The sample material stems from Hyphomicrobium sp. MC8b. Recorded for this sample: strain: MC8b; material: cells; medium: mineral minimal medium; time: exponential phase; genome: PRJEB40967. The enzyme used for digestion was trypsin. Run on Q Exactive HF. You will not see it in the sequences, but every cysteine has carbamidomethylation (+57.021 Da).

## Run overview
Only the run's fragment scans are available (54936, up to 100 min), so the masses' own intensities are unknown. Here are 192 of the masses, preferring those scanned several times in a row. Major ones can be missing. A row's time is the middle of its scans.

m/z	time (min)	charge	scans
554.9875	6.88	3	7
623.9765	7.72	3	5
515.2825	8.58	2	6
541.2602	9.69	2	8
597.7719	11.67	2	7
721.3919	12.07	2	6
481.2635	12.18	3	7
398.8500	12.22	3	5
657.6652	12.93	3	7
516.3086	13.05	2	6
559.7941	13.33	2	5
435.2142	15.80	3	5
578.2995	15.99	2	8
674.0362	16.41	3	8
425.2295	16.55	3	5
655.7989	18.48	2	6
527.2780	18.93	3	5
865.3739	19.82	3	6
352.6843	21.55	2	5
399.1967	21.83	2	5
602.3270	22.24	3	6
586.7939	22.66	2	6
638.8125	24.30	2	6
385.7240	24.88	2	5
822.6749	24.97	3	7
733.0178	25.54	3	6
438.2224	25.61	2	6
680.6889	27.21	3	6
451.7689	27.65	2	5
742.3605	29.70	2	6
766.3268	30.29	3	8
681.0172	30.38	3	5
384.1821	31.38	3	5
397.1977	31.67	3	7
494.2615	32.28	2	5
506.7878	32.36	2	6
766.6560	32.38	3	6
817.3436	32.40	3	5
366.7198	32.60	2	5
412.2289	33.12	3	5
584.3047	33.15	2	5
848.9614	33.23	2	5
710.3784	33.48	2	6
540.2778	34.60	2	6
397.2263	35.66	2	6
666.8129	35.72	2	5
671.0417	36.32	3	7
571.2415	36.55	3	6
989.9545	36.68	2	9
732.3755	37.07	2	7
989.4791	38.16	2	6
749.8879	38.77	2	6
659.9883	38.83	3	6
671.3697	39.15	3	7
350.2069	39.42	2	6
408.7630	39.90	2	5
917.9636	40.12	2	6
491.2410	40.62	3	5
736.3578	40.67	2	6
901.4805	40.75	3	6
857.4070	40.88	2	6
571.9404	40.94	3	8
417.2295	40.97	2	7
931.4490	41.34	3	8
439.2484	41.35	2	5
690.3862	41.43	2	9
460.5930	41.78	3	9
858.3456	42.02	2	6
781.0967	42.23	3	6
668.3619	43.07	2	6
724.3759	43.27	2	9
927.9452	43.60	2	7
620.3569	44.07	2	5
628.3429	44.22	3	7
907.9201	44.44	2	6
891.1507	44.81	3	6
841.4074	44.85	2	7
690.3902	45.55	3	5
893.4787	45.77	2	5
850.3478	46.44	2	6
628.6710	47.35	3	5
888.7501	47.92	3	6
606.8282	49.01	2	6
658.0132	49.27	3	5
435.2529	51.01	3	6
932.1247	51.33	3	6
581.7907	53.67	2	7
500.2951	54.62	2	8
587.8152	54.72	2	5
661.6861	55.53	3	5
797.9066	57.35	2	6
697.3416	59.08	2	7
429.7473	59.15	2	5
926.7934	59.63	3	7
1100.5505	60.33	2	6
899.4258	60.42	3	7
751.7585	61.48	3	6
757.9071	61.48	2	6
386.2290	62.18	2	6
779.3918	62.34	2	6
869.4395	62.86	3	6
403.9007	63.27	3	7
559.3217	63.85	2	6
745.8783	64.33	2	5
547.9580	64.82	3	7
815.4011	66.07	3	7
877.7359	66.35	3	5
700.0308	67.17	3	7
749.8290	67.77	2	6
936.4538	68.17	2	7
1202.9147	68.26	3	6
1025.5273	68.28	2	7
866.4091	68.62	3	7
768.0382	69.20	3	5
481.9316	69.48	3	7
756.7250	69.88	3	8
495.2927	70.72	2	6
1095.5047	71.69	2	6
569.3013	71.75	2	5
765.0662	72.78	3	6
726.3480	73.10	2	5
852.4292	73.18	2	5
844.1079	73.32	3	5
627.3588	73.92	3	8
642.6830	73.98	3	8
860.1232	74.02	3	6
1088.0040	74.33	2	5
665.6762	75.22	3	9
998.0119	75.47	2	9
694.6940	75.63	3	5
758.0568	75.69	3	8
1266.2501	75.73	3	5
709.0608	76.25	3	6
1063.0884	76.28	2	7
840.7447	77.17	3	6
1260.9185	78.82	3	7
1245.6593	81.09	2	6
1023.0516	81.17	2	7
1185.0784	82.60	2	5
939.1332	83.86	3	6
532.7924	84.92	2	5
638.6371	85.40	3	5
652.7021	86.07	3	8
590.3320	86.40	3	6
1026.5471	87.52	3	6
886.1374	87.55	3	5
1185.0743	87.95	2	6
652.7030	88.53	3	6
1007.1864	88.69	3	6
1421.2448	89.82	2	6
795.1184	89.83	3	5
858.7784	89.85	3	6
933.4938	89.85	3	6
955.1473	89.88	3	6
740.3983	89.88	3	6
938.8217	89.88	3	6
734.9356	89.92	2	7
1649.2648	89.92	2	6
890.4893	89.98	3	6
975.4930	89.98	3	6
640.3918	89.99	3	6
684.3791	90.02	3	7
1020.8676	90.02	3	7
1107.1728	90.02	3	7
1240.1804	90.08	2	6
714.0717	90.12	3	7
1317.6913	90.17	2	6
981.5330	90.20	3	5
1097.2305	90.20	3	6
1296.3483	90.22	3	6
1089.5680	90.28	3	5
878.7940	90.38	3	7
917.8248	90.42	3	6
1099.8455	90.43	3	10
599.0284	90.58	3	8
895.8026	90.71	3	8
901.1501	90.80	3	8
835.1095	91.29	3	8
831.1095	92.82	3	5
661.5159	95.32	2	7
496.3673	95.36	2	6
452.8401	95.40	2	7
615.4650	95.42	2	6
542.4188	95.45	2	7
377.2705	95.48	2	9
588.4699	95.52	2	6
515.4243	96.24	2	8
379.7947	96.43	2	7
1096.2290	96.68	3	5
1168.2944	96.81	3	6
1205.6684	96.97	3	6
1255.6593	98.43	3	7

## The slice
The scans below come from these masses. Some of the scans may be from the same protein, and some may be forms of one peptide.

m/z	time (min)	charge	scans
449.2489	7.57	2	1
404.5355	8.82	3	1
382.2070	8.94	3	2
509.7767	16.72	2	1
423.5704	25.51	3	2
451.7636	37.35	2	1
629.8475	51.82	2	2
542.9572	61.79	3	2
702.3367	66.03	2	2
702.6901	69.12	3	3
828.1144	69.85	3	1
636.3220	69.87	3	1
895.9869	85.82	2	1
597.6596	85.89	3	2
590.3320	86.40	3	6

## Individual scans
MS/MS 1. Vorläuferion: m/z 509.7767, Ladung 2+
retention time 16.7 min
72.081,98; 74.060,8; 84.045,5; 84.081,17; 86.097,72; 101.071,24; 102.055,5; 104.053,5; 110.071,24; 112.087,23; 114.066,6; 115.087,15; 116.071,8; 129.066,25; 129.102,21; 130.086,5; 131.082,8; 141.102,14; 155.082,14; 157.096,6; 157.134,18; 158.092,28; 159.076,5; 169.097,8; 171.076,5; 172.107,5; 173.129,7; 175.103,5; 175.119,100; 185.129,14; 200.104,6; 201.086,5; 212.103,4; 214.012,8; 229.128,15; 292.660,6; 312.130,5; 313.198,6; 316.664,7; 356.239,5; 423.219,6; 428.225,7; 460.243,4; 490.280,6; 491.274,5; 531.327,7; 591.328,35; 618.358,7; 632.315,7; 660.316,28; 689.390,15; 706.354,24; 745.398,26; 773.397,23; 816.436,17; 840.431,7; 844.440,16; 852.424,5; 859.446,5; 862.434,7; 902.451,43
Possible sequences:
1. VGRDTMLAR (high, 99%)
From: Cu+-exporting ATPase (SAMN04488557_1570, A0A1I7NCS9, Hyphomicrobium facile)
Peak labels: y1 +R 175.119, y4 +MLA 490.280, y5 +T 591.328, y6 +D 706.354, y8 2+ +GR 460.243, b2 +VG 157.096, b3 +R 313.198, b4 +D 428.225, b6 +TM 660.316, b7 +L 773.397, b8 +A 844.440, y1-NH3 158.092, y2-NH3 229.128, y7-NH3 2+ 423.219, y8-NH3 902.451, a2 129.102, a6 632.315, a7 745.398, a8 816.436, LA-CO internal 157.134, LA internal 185.129, imm V 72.081, imm T 74.060, imm L/I 86.097, imm M 104.053, imm R-NH3 112.087

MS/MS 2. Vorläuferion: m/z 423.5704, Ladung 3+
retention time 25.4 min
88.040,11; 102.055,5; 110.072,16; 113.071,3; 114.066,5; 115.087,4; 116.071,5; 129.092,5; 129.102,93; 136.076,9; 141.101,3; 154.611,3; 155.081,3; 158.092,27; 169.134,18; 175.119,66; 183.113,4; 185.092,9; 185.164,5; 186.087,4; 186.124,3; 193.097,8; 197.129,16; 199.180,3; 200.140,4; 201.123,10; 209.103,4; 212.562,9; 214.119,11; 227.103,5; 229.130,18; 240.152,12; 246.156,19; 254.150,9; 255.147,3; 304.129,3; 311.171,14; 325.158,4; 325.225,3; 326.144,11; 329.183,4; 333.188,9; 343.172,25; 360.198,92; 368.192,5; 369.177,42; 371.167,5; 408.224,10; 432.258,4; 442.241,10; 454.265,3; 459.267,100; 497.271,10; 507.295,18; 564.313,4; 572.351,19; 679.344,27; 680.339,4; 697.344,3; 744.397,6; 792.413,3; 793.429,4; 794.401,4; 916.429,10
Possible sequences: unassigned

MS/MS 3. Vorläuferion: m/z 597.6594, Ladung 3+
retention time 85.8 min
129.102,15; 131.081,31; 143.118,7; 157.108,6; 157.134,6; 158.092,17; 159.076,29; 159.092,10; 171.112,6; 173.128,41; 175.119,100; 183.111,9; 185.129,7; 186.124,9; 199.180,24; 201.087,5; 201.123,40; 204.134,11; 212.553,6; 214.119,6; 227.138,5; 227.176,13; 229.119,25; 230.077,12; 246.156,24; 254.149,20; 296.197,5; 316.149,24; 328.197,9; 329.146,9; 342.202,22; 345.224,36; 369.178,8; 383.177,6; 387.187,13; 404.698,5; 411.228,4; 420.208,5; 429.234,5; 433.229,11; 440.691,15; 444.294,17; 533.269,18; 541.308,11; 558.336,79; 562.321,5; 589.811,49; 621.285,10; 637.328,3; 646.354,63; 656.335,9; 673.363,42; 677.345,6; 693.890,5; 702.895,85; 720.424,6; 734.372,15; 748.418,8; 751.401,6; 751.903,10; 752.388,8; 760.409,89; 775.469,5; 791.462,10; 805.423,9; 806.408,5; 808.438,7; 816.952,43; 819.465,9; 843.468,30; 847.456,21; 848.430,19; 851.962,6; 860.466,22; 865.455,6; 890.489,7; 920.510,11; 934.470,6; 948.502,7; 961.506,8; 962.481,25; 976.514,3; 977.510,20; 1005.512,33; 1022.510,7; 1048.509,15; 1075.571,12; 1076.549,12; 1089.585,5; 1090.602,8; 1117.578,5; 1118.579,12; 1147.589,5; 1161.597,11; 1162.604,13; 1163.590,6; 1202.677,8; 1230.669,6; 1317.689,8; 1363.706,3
Possible sequences:
1. ASIDLLLAEGIDNVVAR plus a sodium ion in place of a proton (+21.982 Da), site not determined (fairly high, 90%)
Peak labels: y1 +R 175.119, y2 +A 246.156, y3 +V 345.224, y4 +V 444.294, y5 +N 558.336, y6 +D 673.363, y8 +GI 843.468, y10 2+ +AE(na) 533.269, y11 2+ +L 589.811, y12 2+ +L 646.354, y13 2+ +L 702.895, y14 2+ +D 760.409, y15 2+ +I 816.952, y16 2+ +S 860.466, b2 +AS 159.076, b4 +ID 387.187, b9 948.502, y1-H2O 157.108, y1-NH3 158.092, y3-NH3 328.197, y5-NH3 541.308, y6-NH3 656.335, y10-NH3 1048.509, y11-NH3 1161.597, y13-H2O 2+ 693.890, y14-H2O 2+ 751.401, y15-NH3 2+ 808.438, b3-H2O 254.149, b4-H2O 369.178, a2 131.081, a9 920.510, GI-CO internal 143.118, LA-CO internal 157.134, GI internal 171.112, SI-CO internal 173.128, SI-H2O internal 183.111, LA internal 185.129, NV-CO internal 186.124, LL-CO internal 199.180, SI internal 201.123, NV internal 214.119, LL internal 227.176, ID internal 229.119, DN internal 230.077, SID internal 316.149, DNV internal 329.146, IDL internal 342.202, SIDL internal 429.234, y14-H2O 2+ iso1 751.903, y11-NH3 iso1 1162.604

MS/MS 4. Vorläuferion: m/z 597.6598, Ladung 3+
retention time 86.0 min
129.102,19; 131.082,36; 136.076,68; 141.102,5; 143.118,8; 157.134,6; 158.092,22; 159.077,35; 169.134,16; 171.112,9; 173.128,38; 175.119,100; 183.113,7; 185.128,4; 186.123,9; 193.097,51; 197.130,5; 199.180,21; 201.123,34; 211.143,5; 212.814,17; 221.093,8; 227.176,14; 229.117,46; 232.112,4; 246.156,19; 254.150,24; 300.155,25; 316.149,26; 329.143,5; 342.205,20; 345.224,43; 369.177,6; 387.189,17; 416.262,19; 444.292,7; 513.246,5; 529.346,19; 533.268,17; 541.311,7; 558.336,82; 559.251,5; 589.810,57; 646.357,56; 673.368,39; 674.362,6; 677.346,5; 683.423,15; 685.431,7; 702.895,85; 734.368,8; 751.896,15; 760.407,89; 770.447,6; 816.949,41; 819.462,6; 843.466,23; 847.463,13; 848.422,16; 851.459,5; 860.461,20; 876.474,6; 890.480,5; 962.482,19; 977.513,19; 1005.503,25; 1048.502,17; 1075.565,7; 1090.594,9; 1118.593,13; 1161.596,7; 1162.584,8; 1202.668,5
The same precursor as scan 3 and at about the same time. The peaks in common include scan 3's y8, y10 2+, y11 2+, y12 2+, y13 2+, y14 2+, y15 2+ and y16 2+.
Possible sequences:
1. ASIDLLLAEGIDNVVAR, carrying a sodium ion in place of a proton (+21.982 Da) at an undetermined site (fairly high, 90%)
Peak labels: y1 +R 175.119, y2 +A 246.156, y3 +V 345.224, y4 +V 444.292, y5 +N 558.336, y6 +D 673.368, y8 +GI 843.466, y10 2+ +AE(na) 533.268, y11 2+ +L 589.810, y12 2+ +L 646.357, y13 2+ +L 702.895, y14 2+ +D 760.407, y15 2+ +I 816.949, y16 2+ +S 860.461, b2 +AS 159.077, b4 +ID 387.189, y1-NH3 158.092, y5-NH3 541.311, y10-NH3 1048.502, y11-NH3 1161.596, y14-NH3 2+ 751.896, y16-H2O 2+ 851.459, b3-H2O 254.150, b4-H2O 369.177, a2 131.082, GI-CO internal 143.118, LA-CO internal 157.134, GI internal 171.112, SI-CO internal 173.128, SI-H2O internal 183.113, LA internal 185.128, LL-CO internal 199.180, SI internal 201.123, LL internal 227.176, ID internal 229.117, SID internal 316.149, DNV internal 329.143, IDL internal 342.205

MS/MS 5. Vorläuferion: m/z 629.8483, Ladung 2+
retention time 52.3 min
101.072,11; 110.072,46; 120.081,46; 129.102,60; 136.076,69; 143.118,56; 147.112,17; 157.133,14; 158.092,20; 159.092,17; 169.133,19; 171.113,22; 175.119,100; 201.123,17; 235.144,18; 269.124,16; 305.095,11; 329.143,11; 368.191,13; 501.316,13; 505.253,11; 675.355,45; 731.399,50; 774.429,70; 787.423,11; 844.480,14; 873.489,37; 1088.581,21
Possible sequences:
1. VAGGTVVAVSGWR (high, 99%)
From: UPF0056 membrane protein (SAMN04488557_0201, A0A1I7MTZ9, Hyphomicrobium facile)
Peak labels: y1 +R 175.119, y4 +SGW 505.253, y6 +AV 675.355, y7 +V 774.429, y8 +V 873.489, y11 +GGT 1088.581, b2 +VA 171.113, y1-NH3 158.092, b5-H2O 368.191, a2 143.118, TV internal 201.123, imm W 159.092

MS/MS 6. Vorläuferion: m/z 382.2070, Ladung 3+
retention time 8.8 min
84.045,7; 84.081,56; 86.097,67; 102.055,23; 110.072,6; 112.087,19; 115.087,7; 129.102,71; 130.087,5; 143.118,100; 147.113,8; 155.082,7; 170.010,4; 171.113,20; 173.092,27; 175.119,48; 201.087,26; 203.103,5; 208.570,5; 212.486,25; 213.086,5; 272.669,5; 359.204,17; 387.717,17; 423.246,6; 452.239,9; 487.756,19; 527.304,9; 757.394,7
Possible sequences:
1. AVAETENVRR (high, 99%)
From: Protein GrpE (grpE, A0A1I7NT79, Hyphomicrobium facile)
Peak labels: y1 +R 175.119, y4 2+ +NVR 272.669, y6 2+ +TE 387.717, y7 2+ +E 452.239, y8 2+ +A 487.756, b2 +AV 171.113, y4-NH3 527.304, y6-NH3 757.394, a2 143.118, imm E-H2O 84.045, imm E 102.055, imm R-NH3 112.087

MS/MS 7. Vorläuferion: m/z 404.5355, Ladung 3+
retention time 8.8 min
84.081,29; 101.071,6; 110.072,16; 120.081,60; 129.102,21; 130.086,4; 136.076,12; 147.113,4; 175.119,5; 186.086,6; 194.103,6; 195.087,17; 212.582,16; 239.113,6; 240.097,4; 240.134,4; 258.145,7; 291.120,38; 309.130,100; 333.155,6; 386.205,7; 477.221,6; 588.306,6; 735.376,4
Possible sequences: none found

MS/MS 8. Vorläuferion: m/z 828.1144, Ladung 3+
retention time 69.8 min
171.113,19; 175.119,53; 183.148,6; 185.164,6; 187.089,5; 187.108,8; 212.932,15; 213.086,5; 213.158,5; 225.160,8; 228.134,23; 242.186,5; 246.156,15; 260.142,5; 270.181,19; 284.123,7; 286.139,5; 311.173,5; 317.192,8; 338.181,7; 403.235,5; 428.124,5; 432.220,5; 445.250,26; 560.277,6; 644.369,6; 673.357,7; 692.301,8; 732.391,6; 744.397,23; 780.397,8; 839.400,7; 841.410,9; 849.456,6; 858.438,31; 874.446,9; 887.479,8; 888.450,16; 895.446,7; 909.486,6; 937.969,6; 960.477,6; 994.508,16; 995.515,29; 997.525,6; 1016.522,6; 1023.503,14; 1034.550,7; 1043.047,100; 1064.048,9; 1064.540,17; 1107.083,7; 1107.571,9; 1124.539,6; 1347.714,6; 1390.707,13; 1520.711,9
Possible sequences:
1. GLVQPIVVRPNGMAGGYEIVAGER (fairly high, 90%)
From: ParB-like partition protein (HYPDE_39778, N0B7L0, Hyphomicrobium denitrificans)
Peak labels: y1 +R 175.119, y4 +AGE 432.220, y6 +IV 644.369, y15 1520.711, y17 2+ +VR 888.450, y18 2+ +V 937.969, y19 2+ +I 994.508, y20 2+ +P 1043.047, y21 2+ +Q 1107.083, b2 +GL 171.113, b3 +V 270.181, a3 242.186, VAG internal 228.134

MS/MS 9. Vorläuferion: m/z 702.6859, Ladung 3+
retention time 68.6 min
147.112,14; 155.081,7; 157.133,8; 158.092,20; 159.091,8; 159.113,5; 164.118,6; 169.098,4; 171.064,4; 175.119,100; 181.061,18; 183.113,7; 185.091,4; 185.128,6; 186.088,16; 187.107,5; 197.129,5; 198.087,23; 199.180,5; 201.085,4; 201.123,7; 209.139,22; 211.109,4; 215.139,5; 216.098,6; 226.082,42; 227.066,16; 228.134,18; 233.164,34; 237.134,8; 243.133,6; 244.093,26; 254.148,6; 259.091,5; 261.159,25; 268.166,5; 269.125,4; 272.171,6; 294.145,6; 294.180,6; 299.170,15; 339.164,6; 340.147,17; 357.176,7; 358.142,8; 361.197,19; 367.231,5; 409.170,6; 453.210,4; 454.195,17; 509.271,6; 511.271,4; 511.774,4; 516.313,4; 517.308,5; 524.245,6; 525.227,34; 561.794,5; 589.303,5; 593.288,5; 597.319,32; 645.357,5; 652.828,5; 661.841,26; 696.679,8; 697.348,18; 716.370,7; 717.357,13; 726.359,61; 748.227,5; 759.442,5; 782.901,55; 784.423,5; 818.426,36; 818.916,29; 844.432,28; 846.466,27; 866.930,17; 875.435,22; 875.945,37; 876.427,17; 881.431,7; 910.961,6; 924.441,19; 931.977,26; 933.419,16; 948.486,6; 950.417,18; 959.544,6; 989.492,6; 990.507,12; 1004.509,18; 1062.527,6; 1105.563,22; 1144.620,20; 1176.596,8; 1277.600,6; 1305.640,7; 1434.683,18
Possible sequences:
1. QDLNAIEEATGYRELVER (high, 99%)
From: ParB-like partition protein (HYPDE_39778, N0B7L0, Hyphomicrobium denitrificans)
Peak labels: y1 +R 175.119, y4 +LVE 516.313, y5 +E 645.357, y8 2+ +GYR 511.271, y9 2+ +T 561.794, y10 2+ +A 597.319, y11 2+ +E 661.841, y12 2+ +E 726.359, y13 2+ +I 782.901, y14 2+ +A 818.426, y15 2+ +N 875.435, y16 2+ +L 931.977, y17 2+ +D 989.492, b2 +QD 244.093, b3 +L 357.176, y1-NH3 158.092, y6-NH3 784.423, y8-NH3 1004.509, y9-NH3 1105.563, y10-NH3 1176.596, y11-NH3 1305.640, y11-H2O 2+ 652.828, y12-NH3 1434.683, y12-H2O 2+ 717.357, y15-NH3 2+ 866.930, b2-H2O 226.082, b2-NH3 227.066, b3-H2O 339.164, b3-NH3 340.147, b4-H2O 453.210, b4-NH3 454.195, b5-H2O 524.245, b5-NH3 525.227, a2 216.098, precursor-H2O 3+ 696.679, AI-CO internal 157.133, AI internal 185.128, NA internal 186.088, EA internal 201.085, IE-CO internal 215.139, LN internal 228.134, IE internal 243.133, EE internal 259.091, LNA internal 299.170, y8 2+ iso1 511.774

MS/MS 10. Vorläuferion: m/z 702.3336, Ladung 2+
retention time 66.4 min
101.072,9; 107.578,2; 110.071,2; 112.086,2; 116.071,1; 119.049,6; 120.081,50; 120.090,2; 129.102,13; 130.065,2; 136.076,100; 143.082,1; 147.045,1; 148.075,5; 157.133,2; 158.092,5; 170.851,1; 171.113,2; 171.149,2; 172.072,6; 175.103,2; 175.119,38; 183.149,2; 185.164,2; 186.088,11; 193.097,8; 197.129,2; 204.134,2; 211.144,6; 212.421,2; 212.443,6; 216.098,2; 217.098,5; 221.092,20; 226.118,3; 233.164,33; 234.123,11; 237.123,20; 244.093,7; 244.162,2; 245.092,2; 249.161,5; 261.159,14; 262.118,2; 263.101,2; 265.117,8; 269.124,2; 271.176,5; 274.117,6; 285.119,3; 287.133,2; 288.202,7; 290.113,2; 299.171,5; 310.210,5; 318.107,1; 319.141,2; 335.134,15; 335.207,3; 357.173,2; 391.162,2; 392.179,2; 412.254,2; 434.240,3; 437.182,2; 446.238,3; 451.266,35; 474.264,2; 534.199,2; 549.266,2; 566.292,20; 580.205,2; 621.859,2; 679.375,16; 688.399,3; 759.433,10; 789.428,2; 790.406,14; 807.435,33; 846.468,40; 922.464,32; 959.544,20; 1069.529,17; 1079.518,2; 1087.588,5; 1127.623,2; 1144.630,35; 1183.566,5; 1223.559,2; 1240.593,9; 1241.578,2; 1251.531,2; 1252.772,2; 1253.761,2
Possible sequences:
1. YGNFDQLDYIR (high, 99%)
From: a variant or close relative of ParB-like partition protein (HYPDE_39778, N0B7L0, Hyphomicrobium denitrificans)
Peak labels: y1 +R 175.119, y2 +I 288.202, y3 +Y 451.266, y4 +D 566.292, y5 +L 679.375, y6 +Q 807.435, y7 +D 922.464, y8 +F 1069.529, y9 +N 1183.566, y10 +G 1240.593, b2 +YG 221.092, b3 +N 335.134, y1-NH3 158.092, y2-NH3 271.176, y3-NH3 434.240, y4-NH3 549.266, y6-H2O 789.428, y6-NH3 790.406, y10-NH3 1223.559, b3-NH3 318.107, b5-NH3 580.205, a2 193.097, GN internal 172.072, DQ-CO internal 216.098, NF-CO internal 234.123, DQ internal 244.093, NF internal 262.118, FD internal 263.101, GNF internal 319.141, FDQ internal 391.162, LDY internal 392.179, imm Q 101.072, imm R-NH3 112.086, imm F 120.081, imm Y 136.076

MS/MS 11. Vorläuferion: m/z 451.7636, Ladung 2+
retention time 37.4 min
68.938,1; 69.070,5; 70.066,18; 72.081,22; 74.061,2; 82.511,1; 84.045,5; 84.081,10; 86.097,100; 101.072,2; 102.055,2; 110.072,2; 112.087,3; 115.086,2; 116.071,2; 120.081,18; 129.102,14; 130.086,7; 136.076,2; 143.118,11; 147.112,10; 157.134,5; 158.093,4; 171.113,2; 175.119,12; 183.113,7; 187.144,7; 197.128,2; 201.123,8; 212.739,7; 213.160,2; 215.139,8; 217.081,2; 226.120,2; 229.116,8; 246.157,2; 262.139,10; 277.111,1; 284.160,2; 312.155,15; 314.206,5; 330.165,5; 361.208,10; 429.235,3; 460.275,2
Possible sequences:
1. IDTLVVDK (high, 98%)
From: Cu+-exporting ATPase (SAMN04488557_1570, A0A1I7NCS9, Hyphomicrobium facile)
Peak labels: y1 +K 147.112, y2 +D 262.139, y3 +V 361.208, y4 +V 460.275, b2 +ID 229.116, b3 +T 330.165, y1-H2O 129.102, y1-NH3 130.086, b3-H2O 312.155, a2 201.123, TL-CO internal 187.144, TL-H2O internal 197.128, LV internal 213.160, TL internal 215.139, DT internal 217.081, TLV internal 314.206, DTLV internal 429.235, imm V 72.081, imm T 74.061, imm K-NH3 84.081, imm L/I 86.097

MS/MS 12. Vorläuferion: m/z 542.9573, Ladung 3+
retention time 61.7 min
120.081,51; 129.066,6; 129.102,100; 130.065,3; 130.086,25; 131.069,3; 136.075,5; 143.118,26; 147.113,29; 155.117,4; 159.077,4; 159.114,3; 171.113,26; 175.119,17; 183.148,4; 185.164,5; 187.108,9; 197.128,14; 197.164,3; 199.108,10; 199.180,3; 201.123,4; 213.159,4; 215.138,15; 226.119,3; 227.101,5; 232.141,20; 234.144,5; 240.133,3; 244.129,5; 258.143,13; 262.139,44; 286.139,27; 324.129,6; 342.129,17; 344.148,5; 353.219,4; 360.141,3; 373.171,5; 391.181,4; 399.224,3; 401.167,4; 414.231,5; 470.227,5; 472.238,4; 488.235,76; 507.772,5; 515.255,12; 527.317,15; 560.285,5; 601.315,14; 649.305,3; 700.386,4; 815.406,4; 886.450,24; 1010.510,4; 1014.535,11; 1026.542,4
Possible sequences:
1. LGIDDVKADVLPEDK (high, 99%)
From: Cu+-exporting ATPase (SAMN04488557_1570, A0A1I7NCS9, Hyphomicrobium facile)
Peak labels: y1 +K 147.113, y2 +D 262.139, y3 +E 391.181, y4 +P 488.235, y5 +L 601.315, y6 +V 700.386, y7 +D 815.406, y8 +A 886.450, y9 +K 1014.535, y9 2+ 507.772, b2 +LG 171.113, b4 +ID 399.224, b10 1026.542, y1-H2O 129.102, y1-NH3 130.086, y2-H2O 244.129, y3-H2O 373.171, y4-H2O 470.227, a2 143.118, VL-CO internal 185.164, PE-CO internal 199.108, VL internal 213.159, PE internal 227.101, GID internal 286.139, PED internal 342.129, GIDD internal 401.167, DVKA internal 414.231

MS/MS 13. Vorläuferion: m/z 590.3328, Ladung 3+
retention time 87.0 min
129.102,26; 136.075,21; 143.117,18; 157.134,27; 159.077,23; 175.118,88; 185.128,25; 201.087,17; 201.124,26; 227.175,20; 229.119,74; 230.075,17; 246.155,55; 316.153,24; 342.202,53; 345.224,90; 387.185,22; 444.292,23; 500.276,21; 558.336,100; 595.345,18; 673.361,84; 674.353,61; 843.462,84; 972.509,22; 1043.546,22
Compared with scan 3, the neutral mass is about 21.98 Da lighter. Recurring here: that scan's b4, y1, y2, y3, y4, y5, y6 and y8.
Possible sequences:
1. ASIDLLLAEGIDNVVAR (high, 99%)
Peak labels: y1 +R 175.118, y2 +A 246.155, y3 +V 345.224, y4 +V 444.292, y5 +N 558.336, y6 +D 673.361, y8 +GI 843.462, y9 +E 972.509, y10 +A 1043.546, b2 +AS 159.077, b4 +ID 387.185, b5 +L 500.276, b6-H2O 595.345, LA-CO internal 157.134, LA internal 185.128, AE internal 201.087, SI internal 201.124, LL internal 227.175, ID internal 229.119, DN internal 230.075, IDL internal 342.202

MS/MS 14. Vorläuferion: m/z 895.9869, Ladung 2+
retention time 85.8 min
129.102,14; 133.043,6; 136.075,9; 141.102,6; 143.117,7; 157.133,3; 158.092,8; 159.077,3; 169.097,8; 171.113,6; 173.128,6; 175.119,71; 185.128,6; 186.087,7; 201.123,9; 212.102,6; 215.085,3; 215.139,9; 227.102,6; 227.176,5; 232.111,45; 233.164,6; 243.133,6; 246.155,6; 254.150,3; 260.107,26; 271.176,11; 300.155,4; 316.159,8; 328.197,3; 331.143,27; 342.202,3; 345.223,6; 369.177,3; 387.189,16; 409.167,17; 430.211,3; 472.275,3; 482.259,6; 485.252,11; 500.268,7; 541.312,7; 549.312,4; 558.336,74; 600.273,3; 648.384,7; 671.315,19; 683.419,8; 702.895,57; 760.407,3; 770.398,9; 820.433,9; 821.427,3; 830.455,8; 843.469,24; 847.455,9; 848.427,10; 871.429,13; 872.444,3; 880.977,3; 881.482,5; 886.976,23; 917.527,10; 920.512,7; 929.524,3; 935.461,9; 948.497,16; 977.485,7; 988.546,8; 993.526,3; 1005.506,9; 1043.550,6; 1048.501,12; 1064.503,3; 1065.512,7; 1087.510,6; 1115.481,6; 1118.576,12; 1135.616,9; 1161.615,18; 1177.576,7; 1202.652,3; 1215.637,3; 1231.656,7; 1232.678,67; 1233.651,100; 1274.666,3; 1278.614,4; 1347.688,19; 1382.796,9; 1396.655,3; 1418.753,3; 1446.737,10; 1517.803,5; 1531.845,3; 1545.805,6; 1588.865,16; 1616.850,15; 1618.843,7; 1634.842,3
Same neutral mass as scan 4, in a different charge state and at about the same time. Recurring here: scan 4's b4, y1, y2, y3, y5, y8, y13 2+ and y14 2+.
Possible sequences:
1. ASIDLLLAEGIDNVVAR and a sodium ion in place of a proton (+21.982 Da), position not fixed by the fragments (fairly high, 90%)
Peak labels: y1 +R 175.119, y2 +A 246.155, y3 +V 345.223, y5 +NV 558.336, y8 +GID 843.469, y10 +AE(na) 1065.512, y13 2+ +LLL 702.895, y14 2+ +D 760.407, b2 +AS 159.077, b4 +ID 387.189, b5 +L 500.268, b9 948.497, b10 +G 1005.506, b12 +ID 1233.651, b13 +N 1347.688, b14 +V 1446.737, b15 +V 1545.805, b16 +A 1616.850, y1-NH3 158.092, y3-NH3 328.197, y5-NH3 541.312, y9-NH3 977.485, y10-NH3 1048.501, y12-NH3 1274.666, b3-H2O 254.150, b4-H2O 369.177, b5-H2O 482.259, b12-H2O 1215.637, a5 472.275, a9 920.512, a14 1418.753, precursor-H2O 2+ 886.976, GI-CO internal 143.117, LA-CO internal 157.133, GI internal 171.113, SI-CO internal 173.128, LA internal 185.128, SI internal 201.123, LL internal 227.176, IDL internal 342.202

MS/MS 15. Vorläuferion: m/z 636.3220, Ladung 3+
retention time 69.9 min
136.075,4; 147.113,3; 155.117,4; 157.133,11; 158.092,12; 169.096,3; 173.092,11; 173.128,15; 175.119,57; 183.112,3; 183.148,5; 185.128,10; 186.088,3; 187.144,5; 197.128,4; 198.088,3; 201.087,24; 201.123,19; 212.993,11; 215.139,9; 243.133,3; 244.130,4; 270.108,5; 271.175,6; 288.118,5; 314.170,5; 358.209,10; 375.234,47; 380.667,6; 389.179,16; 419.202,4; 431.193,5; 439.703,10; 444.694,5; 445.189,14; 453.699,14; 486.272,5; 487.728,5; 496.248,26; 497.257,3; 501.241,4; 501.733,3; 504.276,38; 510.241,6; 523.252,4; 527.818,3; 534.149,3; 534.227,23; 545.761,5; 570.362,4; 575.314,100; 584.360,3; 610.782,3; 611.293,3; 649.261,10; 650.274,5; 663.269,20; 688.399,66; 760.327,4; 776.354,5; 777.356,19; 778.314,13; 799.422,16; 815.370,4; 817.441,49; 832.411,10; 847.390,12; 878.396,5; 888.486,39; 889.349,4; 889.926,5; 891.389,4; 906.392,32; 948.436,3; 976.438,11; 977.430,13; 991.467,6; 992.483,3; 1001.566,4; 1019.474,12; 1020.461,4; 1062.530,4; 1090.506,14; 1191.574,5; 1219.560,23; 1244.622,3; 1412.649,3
Possible sequences:
1. KDFRDDELAELAESIR (high, 99%)
From: ParB-like partition protein (HYPDE_39778, N0B7L0, Hyphomicrobium denitrificans)
Peak labels: y1 +R 175.119, y3 +SI 375.234, y4 +E 504.276, y5 +A 575.314, y6 +L 688.399, y7 +E 817.441, y8 +A 888.486, y9 +L 1001.566, y14 2+ 832.411, y15 2+ +D 889.926, b2 +KD 244.130, b6 777.356, b6 2+ 389.179, b7 +E 906.392, b7 2+ 453.699, b8 +L 1019.474, b8 2+ 510.241, b9 +A 1090.506, b9 2+ 545.761, b10 +E 1219.560, y1-NH3 158.092, y2-NH3 271.175, y3-NH3 358.209, y4-H2O 486.272, y7-H2O 799.422, b6-NH3 760.327, b6-NH3 2+ 380.667, b7-H2O 2+ 444.694, b7-NH3 2+ 445.189, b8-H2O 2+ 501.241, b8-NH3 2+ 501.733, a7 878.396, LA-CO internal 157.133, AE-CO internal 173.092, SI-CO internal 173.128, SI-H2O internal 183.112, LA internal 185.128, AE internal 201.087, SI internal 201.123, EL-CO internal 215.139, EL internal 243.133, AES-H2O internal 270.108, AES internal 288.118, ELA internal 314.170, DFR internal 419.202, DFRD internal 534.227

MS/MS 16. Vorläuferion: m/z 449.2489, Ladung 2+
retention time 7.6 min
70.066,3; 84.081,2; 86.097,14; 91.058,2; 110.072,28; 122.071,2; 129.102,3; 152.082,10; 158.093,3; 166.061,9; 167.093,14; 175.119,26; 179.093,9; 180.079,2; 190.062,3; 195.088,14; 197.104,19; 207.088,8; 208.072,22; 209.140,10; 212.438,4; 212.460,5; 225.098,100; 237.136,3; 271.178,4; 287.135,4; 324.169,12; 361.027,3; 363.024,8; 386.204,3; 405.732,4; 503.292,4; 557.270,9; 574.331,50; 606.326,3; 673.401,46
Possible sequences:
1. SHVANTLR (high, 99%)
From: ParB-like partition protein (HYPDE_39778, N0B7L0, Hyphomicrobium denitrificans)
Peak labels: y1 +R 175.119, y4 +NTL 503.292, y5 +A 574.331, y6 +V 673.401, y7 2+ +H 405.732, b2 +SH 225.098, b3 +V 324.169, y1-NH3 158.093, y2-NH3 271.178, b2-H2O 207.088, a2 197.104, HV-CO internal 209.140, HV internal 237.136, ANT internal 287.135, VANT internal 386.204, imm L/I 86.097, imm H 110.072

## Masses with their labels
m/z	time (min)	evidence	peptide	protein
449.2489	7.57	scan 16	SHVANTLR	ParB-like partition protein (N0B7L0)
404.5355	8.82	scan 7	unknown	-
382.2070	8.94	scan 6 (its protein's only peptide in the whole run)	AVAETENVRR	grpE (rests on one peptide)
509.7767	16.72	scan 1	VGRDTMLAR	Cu+-exporting ATPase (A0A1I7NCS9)
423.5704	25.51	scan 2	unknown	-
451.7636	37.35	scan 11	IDTLVVDK	Cu+-exporting ATPase (A0A1I7NCS9)
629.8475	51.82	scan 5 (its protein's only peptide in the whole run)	VAGGTVVAVSGWR	UPF0056 membrane protein (A0A1I7MTZ9) (rests on one peptide)
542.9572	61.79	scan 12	LGIDDVKADVLPEDK	Cu+-exporting ATPase (A0A1I7NCS9)
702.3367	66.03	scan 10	YGNFDQLDYIR	a variant or close relative of ParB-like partition protein (N0B7L0)
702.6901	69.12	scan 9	QDLNAIEEATGYRELVER	ParB-like partition protein (N0B7L0)
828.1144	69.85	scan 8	GLVQPIVVRPNGMAGGYEIVAGER	ParB-like partition protein (N0B7L0)
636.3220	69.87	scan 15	KDFRDDELAELAESIR	ParB-like partition protein (N0B7L0)
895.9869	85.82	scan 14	ASIDLLLAEGIDNVVAR with a sodium ion in place of a proton (+21.982 Da) (unlocalised)	-
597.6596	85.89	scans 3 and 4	ASIDLLLAEGIDNVVAR + a sodium ion in place of a proton (+21.982 Da) (site open)	-
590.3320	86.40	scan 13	ASIDLLLAEGIDNVVAR	-

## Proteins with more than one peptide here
- Scans 1, 11 and 12: 3 peptides of Cu+-exporting ATPase (SAMN04488557_1570, A0A1I7NCS9, Hyphomicrobium facile). These scans cover residues 365-373, 476-483 and 648-662 of its 794 residues.
- Scans 8, 9, 10, 15 and 16: 5 peptides of ParB-like partition protein (HYPDE_39778, N0B7L0, Hyphomicrobium denitrificans) or of its close relatives.